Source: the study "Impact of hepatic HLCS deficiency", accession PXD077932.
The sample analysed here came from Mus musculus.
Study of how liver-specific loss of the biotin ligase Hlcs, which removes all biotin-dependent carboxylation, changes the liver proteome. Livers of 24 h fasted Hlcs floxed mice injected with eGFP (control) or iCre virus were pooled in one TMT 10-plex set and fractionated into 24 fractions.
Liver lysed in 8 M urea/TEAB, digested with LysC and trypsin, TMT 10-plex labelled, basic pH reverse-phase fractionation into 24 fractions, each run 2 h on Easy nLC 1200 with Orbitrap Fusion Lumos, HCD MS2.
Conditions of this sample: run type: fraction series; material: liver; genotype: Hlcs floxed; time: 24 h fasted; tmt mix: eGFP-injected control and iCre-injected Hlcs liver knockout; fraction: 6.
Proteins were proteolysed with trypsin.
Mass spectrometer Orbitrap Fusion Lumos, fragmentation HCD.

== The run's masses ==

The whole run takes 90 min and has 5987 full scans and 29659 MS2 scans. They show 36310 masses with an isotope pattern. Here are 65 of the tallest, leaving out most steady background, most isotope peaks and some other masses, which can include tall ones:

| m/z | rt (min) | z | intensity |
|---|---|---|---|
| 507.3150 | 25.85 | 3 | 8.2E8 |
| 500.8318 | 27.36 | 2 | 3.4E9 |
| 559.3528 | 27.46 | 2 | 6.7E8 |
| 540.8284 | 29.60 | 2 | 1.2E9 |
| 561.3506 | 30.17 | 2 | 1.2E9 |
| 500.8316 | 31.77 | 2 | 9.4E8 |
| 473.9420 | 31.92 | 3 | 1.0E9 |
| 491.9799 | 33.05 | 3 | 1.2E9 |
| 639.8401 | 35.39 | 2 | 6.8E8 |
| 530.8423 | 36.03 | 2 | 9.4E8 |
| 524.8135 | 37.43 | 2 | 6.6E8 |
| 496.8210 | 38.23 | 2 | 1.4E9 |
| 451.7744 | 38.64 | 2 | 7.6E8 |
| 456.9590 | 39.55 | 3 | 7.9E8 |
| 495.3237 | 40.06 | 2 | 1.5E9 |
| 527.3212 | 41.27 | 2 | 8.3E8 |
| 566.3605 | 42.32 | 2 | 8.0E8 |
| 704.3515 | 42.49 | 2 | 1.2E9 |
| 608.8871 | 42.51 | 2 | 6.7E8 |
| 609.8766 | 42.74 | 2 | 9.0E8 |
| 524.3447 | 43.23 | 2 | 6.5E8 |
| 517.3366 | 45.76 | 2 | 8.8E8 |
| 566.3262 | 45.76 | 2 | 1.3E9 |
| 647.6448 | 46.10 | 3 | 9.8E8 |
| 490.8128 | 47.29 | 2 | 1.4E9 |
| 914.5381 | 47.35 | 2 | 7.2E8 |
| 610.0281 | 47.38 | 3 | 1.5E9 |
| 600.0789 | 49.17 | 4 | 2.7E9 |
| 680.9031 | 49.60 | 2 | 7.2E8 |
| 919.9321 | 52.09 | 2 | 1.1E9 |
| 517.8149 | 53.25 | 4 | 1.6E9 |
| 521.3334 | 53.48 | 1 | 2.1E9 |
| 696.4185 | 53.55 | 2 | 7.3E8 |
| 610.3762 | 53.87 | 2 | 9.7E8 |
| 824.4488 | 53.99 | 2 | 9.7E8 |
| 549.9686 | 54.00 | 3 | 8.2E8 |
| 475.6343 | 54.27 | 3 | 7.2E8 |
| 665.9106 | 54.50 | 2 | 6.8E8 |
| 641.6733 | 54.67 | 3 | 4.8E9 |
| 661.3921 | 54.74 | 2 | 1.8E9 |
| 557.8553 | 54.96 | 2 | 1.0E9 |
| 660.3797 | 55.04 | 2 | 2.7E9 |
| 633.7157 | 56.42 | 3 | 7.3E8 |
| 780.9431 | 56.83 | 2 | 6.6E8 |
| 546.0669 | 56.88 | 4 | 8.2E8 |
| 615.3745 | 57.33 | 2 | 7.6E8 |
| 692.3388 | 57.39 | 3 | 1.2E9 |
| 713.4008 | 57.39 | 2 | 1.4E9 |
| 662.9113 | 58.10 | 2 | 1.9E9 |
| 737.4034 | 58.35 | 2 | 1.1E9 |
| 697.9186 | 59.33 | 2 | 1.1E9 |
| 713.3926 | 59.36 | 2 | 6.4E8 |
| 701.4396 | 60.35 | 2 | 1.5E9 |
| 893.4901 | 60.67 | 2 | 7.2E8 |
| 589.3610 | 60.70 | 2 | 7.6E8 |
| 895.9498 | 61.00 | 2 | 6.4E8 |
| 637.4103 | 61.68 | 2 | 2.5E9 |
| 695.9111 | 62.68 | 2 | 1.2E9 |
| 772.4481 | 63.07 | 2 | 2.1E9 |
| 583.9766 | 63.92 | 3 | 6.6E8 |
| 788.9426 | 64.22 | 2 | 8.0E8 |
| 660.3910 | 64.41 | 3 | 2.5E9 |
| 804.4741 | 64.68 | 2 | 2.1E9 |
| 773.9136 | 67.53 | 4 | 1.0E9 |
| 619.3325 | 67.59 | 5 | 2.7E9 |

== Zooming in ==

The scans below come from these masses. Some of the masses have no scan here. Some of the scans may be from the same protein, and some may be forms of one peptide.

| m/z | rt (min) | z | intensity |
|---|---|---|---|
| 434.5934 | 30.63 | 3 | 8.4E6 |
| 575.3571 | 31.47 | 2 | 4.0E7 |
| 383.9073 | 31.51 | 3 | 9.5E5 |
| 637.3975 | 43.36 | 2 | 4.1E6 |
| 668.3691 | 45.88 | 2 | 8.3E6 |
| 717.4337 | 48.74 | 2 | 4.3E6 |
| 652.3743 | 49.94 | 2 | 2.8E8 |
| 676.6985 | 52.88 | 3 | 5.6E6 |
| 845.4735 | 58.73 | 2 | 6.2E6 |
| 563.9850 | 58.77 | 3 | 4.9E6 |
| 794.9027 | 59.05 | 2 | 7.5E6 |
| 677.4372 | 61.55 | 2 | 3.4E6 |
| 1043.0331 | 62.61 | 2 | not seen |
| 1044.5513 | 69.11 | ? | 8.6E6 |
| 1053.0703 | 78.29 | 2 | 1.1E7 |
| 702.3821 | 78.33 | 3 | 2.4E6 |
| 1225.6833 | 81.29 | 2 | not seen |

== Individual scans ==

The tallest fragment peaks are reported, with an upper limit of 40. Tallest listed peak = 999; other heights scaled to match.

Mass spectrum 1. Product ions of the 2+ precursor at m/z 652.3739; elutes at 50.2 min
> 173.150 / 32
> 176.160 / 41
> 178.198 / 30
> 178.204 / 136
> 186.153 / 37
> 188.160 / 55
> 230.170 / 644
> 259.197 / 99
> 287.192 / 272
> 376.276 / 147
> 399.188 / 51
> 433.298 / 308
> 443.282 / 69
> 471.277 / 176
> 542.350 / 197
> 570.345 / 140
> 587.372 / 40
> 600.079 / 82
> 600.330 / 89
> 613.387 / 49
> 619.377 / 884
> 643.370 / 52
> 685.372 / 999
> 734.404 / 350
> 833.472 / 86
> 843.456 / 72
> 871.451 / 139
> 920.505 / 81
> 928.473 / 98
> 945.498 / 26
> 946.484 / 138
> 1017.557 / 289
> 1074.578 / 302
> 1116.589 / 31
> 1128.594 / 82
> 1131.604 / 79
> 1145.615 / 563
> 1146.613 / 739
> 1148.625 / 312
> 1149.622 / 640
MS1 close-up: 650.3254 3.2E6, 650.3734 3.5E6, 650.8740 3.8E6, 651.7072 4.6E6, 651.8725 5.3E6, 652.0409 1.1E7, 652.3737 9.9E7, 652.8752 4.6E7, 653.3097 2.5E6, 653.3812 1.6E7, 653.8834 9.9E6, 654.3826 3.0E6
Peak annotations:
230.170 → whole tag
259.197 → a(1)
287.192 → b(1)
376.276 → y(1)
399.188 → int PSVD
433.298 → y(2)
443.282 → a(3)
471.277 → b(3)
542.350 → a(4)
570.345 → b(4)
619.377 → y(3)
643.370 → precursor-H2O^2
685.372 → b(5)
734.404 → y(4)
833.472 → y(5)
843.456 → a(6)
871.451 → b(6)
920.505 → y(6)
928.473 → b(7)
1017.557 → y(7)
Interpretation: [TMT6plex]-GPSVDWGK[TMT6plex] (0.99)

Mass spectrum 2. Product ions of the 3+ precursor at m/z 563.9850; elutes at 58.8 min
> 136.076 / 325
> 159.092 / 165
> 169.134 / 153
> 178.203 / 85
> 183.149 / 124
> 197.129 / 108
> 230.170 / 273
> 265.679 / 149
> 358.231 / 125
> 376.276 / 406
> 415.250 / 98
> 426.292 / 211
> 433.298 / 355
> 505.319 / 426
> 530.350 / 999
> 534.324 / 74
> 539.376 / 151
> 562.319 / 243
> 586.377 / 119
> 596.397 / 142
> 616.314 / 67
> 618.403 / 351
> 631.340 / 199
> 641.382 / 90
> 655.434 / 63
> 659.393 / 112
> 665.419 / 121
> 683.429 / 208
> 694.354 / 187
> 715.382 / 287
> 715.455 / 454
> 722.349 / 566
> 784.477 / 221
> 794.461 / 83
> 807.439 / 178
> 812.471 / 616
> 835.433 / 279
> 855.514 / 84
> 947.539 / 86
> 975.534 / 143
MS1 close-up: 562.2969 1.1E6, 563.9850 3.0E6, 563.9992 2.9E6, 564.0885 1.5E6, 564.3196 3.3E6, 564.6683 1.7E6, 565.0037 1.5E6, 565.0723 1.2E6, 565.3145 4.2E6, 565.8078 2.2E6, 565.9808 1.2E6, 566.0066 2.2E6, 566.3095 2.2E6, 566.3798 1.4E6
Peak annotations:
230.170 → whole tag
265.679 → y(3)^2
358.231 → b(1)
376.276 → y(1)
415.250 → b(2)
433.298 → y(2)
530.350 → y(3)
534.324 → a(3)
562.319 → b(3)
641.382 → y(4)-H2O
659.393 → y(4)
694.354 → a(4)
722.349 → b(4)
807.439 → a(5)
835.433 → b(5)
855.514 → y(6)
Interpretation: [TMT6plex]-QGFC[Carbamidomethyl]IPVEPGK[TMT6plex] (0.99)

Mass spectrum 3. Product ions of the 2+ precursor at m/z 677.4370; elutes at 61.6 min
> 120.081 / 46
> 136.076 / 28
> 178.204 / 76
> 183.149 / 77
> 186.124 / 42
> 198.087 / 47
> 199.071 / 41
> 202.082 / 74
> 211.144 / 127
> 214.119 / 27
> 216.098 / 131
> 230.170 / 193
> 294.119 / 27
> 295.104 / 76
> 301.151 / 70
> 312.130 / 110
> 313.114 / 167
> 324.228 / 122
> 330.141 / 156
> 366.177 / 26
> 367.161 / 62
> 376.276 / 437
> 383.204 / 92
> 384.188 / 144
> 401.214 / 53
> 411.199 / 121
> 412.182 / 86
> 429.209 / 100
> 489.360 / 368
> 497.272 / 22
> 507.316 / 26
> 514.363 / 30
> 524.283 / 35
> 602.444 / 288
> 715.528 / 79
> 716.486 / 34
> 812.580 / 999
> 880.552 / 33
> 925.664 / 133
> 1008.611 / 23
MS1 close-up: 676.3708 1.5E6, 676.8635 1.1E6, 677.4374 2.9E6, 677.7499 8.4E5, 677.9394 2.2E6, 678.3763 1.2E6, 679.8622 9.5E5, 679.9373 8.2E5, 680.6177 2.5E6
Peak annotations:
183.149 → int LP-CO
186.124 → int NV-CO
198.087 → b(2)-H2O
199.071 → b(2)-NH3
202.082 → int SN
211.144 → int LP
214.119 → int NV
216.098 → b(2)
230.170 → whole tag
301.151 → int SNV
312.130 → b(3)-H2O
313.114 → b(3)-NH3
324.228 → int LPI
330.141 → b(3)
376.276 → y(1)
401.214 → a(4)
411.199 → b(4)-H2O
412.182 → b(4)-NH3
429.209 → b(4)
489.360 → y(2)
524.283 → b(5)-H2O
602.444 → y(3)
715.528 → y(4)
812.580 → y(5)
925.664 → y(6)
Interpretation: QSNVLPIIIK[TMT6plex] (0.99)

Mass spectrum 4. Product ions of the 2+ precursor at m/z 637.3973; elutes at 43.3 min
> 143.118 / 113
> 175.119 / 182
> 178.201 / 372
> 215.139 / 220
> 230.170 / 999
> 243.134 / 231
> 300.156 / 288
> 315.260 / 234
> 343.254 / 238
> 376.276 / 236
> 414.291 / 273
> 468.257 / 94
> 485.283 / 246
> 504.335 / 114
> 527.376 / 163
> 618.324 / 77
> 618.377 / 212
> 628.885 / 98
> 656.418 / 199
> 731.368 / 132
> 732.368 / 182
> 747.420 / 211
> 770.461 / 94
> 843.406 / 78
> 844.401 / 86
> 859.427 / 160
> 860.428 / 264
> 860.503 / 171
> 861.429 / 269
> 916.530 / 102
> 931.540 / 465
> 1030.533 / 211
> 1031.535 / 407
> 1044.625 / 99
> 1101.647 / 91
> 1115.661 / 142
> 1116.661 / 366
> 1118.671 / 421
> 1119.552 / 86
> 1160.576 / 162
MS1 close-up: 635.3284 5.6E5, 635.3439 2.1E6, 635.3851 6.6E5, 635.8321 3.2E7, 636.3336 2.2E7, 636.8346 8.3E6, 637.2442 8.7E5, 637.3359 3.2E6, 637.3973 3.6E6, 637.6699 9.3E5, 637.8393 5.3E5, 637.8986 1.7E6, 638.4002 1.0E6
Peak annotations:
230.170 → whole tag
315.260 → a(1)
343.254 → b(1)
376.276 → y(1)
414.291 → b(2)
504.335 → y(2)
527.376 → b(3)
618.377 → y(3)
628.885 → precursor-NH3^2
656.418 → b(4)
747.420 → y(4)
770.461 → b(5)
860.503 → y(5)
931.540 → y(6)
Interpretation: [TMT6plex]-IALENQK[TMT6plex] (0.98)

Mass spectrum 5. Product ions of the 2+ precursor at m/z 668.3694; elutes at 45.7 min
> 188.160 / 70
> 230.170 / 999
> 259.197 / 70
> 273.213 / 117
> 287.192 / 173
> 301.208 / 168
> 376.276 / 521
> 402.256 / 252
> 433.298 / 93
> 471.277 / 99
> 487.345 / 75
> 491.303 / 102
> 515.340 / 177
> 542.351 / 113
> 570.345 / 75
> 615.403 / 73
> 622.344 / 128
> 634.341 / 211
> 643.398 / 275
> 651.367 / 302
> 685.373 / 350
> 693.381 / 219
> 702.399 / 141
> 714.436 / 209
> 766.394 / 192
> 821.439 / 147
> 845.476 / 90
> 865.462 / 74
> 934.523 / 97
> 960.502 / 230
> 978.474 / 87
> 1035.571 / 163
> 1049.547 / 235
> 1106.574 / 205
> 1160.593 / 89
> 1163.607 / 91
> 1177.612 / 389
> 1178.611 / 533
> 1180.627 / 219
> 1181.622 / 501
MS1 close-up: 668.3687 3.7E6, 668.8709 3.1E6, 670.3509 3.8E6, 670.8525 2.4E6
Compared with scan 1, this peptide measures about 31.99 Da heavier. The peaks in common include that scan's b(1), b(3), b(4), b(5), y(1) and y(2). Moved by the same mass: scan 1's y(3) to 651.367, y(4) to 766.394, y(5) to 865.462, y(7) to 1049.547.
Peak annotations:
230.170 → whole tag
259.197 → a(1)
287.192 → b(1)
376.276 → y(1)
433.298 → y(2)
471.277 → b(3)
542.351 → a(4)
570.345 → b(4)
634.341 → y(3)-NH3
651.367 → y(3)
685.373 → b(5)
766.394 → y(4)
865.462 → y(5)
1049.547 → y(7)
Interpretation: [TMT6plex]-GPSVDW[Dioxidation]GK[TMT6plex] (0.90)

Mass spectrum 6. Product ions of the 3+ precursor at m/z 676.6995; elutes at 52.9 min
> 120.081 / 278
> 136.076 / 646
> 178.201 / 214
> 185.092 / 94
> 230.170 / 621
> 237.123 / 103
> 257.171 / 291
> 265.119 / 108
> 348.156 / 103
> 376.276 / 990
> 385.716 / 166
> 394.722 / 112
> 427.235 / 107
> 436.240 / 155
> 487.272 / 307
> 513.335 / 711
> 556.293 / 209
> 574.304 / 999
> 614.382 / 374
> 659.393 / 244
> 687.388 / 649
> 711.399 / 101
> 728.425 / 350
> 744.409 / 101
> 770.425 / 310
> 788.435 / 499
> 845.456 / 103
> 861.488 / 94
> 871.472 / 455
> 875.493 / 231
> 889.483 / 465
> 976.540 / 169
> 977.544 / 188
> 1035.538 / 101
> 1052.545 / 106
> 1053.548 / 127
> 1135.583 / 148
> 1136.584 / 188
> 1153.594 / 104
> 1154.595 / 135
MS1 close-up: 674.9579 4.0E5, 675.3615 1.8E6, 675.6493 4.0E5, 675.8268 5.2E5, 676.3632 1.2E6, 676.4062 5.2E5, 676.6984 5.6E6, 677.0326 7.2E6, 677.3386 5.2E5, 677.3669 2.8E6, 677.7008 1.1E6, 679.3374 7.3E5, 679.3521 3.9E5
Peak annotations:
120.081 → imm(F)
136.076 → imm(Y)
230.170 → whole tag
237.123 → int TY-CO
257.171 → y(2)^2
265.119 → int TY
376.276 → y(1)
487.272 → b(3)
513.335 → y(2)
556.293 → b(4)-H2O
574.304 → b(4)
614.382 → y(3)
659.393 → a(5)
687.388 → b(5)
711.399 → y(4)-NH3
728.425 → y(4)
770.425 → b(6)-H2O
788.435 → b(6)
861.488 → a(7)
871.472 → b(7)-H2O
875.493 → y(5)
889.483 → b(7)
976.540 → y(6)
977.544 → y(6) 13C
1052.545 → b(8)
1053.548 → b(8) 13C
1135.583 → b(9)-H2O
1136.584 → b(9)-H2O 13C
1153.594 → b(9)
1154.595 → b(9) 13C
Interpretation: [TMT6plex]-GAESITTYTFNTHK[TMT6plex] (0.99)

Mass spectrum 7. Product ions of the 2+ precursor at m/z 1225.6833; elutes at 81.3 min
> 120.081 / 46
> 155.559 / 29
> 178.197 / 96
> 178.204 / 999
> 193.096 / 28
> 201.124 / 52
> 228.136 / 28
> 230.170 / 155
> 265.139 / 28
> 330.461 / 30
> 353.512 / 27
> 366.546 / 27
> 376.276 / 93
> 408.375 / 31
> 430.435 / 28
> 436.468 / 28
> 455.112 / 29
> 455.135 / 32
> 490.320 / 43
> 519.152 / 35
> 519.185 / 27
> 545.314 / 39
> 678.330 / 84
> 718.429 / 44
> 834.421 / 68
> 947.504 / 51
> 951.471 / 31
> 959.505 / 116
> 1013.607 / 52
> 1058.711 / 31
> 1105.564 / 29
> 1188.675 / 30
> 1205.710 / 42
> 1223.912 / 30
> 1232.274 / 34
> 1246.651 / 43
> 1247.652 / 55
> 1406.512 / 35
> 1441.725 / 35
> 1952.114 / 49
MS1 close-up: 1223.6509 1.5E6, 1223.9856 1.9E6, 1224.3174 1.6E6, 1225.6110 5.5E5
Peak annotations:
120.081 → imm(F)
230.170 → whole tag
376.276 → y(1)
490.320 → y(2)
678.330 → b(4)
718.429 → y(4)
834.421 → b(6)
947.504 → b(7)
1246.651 → b(10)
1247.652 → b(10) 13C
Interpretation: [TMT6plex]-EGFDVGIIADPLYILDNK[TMT6plex] (0.90)

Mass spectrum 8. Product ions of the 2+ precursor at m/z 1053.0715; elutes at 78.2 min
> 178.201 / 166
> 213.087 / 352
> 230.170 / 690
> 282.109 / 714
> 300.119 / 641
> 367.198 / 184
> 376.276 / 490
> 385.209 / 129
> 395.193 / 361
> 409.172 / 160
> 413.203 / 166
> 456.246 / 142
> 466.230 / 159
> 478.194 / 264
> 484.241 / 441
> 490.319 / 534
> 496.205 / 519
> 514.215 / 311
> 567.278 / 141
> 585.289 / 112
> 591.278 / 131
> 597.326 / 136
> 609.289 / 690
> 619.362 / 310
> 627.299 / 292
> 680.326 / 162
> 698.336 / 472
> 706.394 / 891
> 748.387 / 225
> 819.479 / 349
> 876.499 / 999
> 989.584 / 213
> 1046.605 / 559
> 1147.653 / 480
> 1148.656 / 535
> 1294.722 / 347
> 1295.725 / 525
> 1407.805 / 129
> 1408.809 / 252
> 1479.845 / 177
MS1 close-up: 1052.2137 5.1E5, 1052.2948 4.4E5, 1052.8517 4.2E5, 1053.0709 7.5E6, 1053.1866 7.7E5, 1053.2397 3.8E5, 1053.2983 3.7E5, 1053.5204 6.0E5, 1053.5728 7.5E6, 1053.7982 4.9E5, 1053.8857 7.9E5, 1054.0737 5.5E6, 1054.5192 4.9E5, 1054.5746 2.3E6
Peak annotations:
213.087 → int PD
230.170 → whole tag
282.109 → int PDS-H2O
300.119 → int PDS
376.276 → y(1)
409.172 → b(4)-H2O
413.203 → int PDSL
484.241 → int PDSLA
490.319 → y(2)
496.205 → b(5)-H2O
514.215 → b(5)
597.326 → int PDSLAL
609.289 → b(6)-H2O
619.362 → y(3)
627.299 → b(6)
680.326 → b(7)-H2O
698.336 → b(7)
706.394 → y(4)
819.479 → y(5)
876.499 → y(6)
989.584 → y(7)
1046.605 → y(8)
1147.653 → y(9)
1148.656 → y(9) 13C
1294.722 → y(10)
1295.725 → y(10) 13C
1407.805 → y(11)
Interpretation: [Acetyl]-ATPDSLALFTGLGLSENK[TMT6plex] (0.99)

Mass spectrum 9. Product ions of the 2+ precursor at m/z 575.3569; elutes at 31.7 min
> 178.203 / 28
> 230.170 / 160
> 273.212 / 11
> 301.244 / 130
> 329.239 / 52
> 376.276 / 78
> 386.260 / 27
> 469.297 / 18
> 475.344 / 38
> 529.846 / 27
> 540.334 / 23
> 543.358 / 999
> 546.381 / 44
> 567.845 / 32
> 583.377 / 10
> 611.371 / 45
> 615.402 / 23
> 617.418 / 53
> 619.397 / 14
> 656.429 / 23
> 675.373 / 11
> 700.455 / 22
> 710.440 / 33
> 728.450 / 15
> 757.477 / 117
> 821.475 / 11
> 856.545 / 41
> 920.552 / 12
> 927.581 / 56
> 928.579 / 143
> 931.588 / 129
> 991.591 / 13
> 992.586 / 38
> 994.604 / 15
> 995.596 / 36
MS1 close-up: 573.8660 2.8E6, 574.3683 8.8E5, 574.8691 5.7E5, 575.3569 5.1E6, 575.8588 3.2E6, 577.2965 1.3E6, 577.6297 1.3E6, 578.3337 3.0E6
Peak annotations:
230.170 → whole tag
301.244 → a(1)
329.239 → b(1)
376.276 → y(1)
386.260 → b(2)
469.297 → b(3)-CH4SO
475.344 → y(2)
540.334 → b(4)-CH4SO
543.358 → precursor-CH4SO^2
546.381 → y(3)
611.371 → b(5)-CH4SO
617.418 → y(4)
675.373 → b(5)
700.455 → y(5)-CH4SO
710.440 → b(6)-CH4SO
757.477 → y(6)-CH4SO
821.475 → y(6)
Interpretation: [TMT6plex]-VGM[Oxidation]AAVK[TMT6plex] (0.99)

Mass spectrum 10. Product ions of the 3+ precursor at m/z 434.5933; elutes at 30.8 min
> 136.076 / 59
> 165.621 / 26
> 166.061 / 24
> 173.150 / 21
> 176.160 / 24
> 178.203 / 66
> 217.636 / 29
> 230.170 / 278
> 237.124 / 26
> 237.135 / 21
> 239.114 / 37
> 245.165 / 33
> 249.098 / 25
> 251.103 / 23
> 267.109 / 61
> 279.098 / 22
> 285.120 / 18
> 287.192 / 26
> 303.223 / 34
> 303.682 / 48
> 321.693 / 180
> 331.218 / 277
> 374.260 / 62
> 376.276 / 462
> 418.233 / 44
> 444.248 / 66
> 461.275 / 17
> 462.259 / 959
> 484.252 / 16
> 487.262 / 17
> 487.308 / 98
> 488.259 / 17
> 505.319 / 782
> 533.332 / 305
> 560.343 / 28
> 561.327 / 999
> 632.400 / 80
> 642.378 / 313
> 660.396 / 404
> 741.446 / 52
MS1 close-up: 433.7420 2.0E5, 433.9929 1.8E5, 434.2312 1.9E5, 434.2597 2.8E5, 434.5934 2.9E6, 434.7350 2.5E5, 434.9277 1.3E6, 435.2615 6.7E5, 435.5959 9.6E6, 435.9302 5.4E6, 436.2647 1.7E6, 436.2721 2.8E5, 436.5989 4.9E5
Peak annotations:
230.170 → whole tag
237.135 → int VH
239.114 → int HE-CO
249.098 → int HE-H2O
267.109 → int HE
303.223 → a(1)
321.693 → y(3)^2
331.218 → b(1)
376.276 → y(1)
444.248 → b(2)-H2O
462.259 → b(2)
487.308 → y(2)-H2O
505.319 → y(2)
533.332 → a(3)
561.327 → b(3)
632.400 → a(4)
642.378 → y(3)
660.396 → b(4)
741.446 → y(4)
Interpretation: [TMT6plex]-TMVVHEK[TMT6plex] (0.99)

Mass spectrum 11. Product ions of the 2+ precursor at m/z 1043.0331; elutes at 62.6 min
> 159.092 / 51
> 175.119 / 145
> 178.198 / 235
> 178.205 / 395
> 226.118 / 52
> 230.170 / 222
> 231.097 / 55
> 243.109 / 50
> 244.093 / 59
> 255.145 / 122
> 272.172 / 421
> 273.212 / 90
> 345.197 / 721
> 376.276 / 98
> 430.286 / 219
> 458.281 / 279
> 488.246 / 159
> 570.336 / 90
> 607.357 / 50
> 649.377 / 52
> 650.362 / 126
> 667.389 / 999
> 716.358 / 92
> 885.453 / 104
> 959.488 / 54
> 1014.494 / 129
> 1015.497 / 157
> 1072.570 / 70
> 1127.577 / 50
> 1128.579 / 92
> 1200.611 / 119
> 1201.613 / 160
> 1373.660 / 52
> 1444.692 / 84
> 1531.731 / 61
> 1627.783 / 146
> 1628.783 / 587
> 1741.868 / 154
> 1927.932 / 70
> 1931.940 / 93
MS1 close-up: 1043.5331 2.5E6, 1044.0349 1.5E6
Peak annotations:
175.119 → y(1)
230.170 → whole tag
244.093 → int AGD
255.145 → y(2)-NH3
272.172 → y(2)
345.197 → b(1)
430.286 → a(2)
458.281 → b(2)
488.246 → y(4)
716.358 → y(6)
885.453 → b(7)
1014.494 → b(8)
1015.497 → b(8) 13C
1127.577 → b(9)
1200.611 → y(10)
1201.613 → y(10) 13C
1627.783 → y(15)
Interpretation: [TMT6plex]-DLPSAGDEILEVESEPR (0.99)

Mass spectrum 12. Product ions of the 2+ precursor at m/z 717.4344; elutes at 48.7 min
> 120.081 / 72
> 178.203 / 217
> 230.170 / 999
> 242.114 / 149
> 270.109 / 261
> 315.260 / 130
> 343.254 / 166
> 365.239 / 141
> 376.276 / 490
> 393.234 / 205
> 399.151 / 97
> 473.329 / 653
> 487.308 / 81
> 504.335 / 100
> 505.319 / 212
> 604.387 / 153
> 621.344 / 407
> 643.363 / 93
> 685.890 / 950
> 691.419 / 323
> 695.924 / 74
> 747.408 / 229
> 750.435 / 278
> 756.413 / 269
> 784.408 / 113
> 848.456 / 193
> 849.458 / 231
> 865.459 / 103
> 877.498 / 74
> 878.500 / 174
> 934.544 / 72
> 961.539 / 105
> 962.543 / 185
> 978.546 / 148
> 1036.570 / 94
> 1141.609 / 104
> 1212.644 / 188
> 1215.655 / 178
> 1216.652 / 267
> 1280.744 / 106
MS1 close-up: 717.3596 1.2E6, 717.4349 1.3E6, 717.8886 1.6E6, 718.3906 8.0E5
Peak annotations:
230.170 → whole tag
315.260 → a(1)
343.254 → b(1)
376.276 → y(1)
393.234 → y(5)-NH3^2
473.329 → y(2)
747.408 → b(5)
848.456 → b(6)
961.539 → b(7)
Interpretation: [TMT6plex]-LTSTDTIPK[TMT6plex] (0.99)

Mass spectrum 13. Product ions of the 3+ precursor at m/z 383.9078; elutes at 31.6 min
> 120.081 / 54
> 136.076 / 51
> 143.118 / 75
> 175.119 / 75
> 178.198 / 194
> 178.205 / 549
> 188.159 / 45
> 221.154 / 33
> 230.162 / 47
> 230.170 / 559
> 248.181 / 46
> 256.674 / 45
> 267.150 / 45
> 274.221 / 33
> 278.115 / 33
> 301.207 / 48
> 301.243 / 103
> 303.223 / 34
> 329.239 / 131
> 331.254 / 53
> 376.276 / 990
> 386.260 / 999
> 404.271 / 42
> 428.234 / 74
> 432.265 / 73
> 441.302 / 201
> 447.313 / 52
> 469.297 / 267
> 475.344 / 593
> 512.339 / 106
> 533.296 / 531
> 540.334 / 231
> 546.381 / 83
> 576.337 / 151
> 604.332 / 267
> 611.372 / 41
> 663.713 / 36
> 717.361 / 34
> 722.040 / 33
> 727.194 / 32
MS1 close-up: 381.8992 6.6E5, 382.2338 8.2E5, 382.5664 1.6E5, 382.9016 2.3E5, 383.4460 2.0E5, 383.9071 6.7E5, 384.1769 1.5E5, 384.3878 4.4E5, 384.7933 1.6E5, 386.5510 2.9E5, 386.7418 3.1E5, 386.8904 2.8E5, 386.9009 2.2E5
The same neutral mass as scan 9, at another charge and at about the same time. Recurring here: that scan's b(1), b(2), y(1), y(2) and y(3).
Peak annotations:
230.170 → whole tag
301.243 → a(1)
329.239 → b(1)
376.276 → y(1)
386.260 → b(2)
469.297 → b(3)-CH4SO
475.344 → y(2)
533.296 → b(3)
540.334 → b(4)-CH4SO
546.381 → y(3)
576.337 → a(4)
604.332 → b(4)
611.372 → b(5)-CH4SO
Interpretation: [TMT6plex]-VGM[Oxidation]AAVK[TMT6plex] (0.99)

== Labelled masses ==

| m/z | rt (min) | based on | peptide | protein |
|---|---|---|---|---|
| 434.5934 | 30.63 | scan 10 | [TMT6plex]-TMVVHEK[TMT6plex] | Sod1 |
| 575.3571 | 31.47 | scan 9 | [TMT6plex]-VGM[Oxidation]AAVK[TMT6plex] | Slc27a5 |
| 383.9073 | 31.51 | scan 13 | [TMT6plex]-VGM[Oxidation]AAVK[TMT6plex] | Slc27a5 |
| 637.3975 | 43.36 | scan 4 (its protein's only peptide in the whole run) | [TMT6plex]-IALENQK[TMT6plex] | Stx4 (rests on one peptide) |
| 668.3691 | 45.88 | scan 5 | [TMT6plex]-GPSVDW[Dioxidation]GK[TMT6plex] | Ugp2 |
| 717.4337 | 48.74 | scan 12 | [TMT6plex]-LTSTDTIPK[TMT6plex] | Epb41 |
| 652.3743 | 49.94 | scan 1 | [TMT6plex]-GPSVDWGK[TMT6plex] | Ugp2 |
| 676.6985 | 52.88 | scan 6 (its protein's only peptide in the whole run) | [TMT6plex]-GAESITTYTFNTHK[TMT6plex] | Cenpv (rests on one peptide) |
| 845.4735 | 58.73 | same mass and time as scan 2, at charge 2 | [TMT6plex]-QGFC[Carbamidomethyl]IPVEPGK[TMT6plex] | Slc27a5 |
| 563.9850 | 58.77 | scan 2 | [TMT6plex]-QGFC[Carbamidomethyl]IPVEPGK[TMT6plex] | Slc27a5 |
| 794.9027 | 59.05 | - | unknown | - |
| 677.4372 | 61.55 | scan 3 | QSNVLPIIIK[TMT6plex] | Mtif2 |
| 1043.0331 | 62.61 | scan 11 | [TMT6plex]-DLPSAGDEILEVESEPR | Mtif2 |
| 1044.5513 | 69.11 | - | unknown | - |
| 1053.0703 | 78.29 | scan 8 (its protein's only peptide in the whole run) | [Acetyl]-ATPDSLALFTGLGLSENK[TMT6plex] | Qars1 (rests on one peptide) |
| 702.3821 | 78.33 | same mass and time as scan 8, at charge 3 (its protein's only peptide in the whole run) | [Acetyl]-ATPDSLALFTGLGLSENK[TMT6plex] | Qars1 (rests on one peptide) |
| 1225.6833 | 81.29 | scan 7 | [TMT6plex]-EGFDVGIIADPLYILDNK[TMT6plex] | Slc27a5 |

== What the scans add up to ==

- Scans 2, 7, 9 and 13: 3 peptides of Long-chain fatty acid transport protein 5 (Slc27a5, Q4LDG0). These scans cover residues 480-490, 593-599 and 650-667 of its 689 residues.
- Scans 3 and 11: 2 peptides of Translation initiation factor IF-2, mitochondrial (Mtif2, Q91YJ5). These scans cover residues 423-439 and 512-521 of its 727 residues.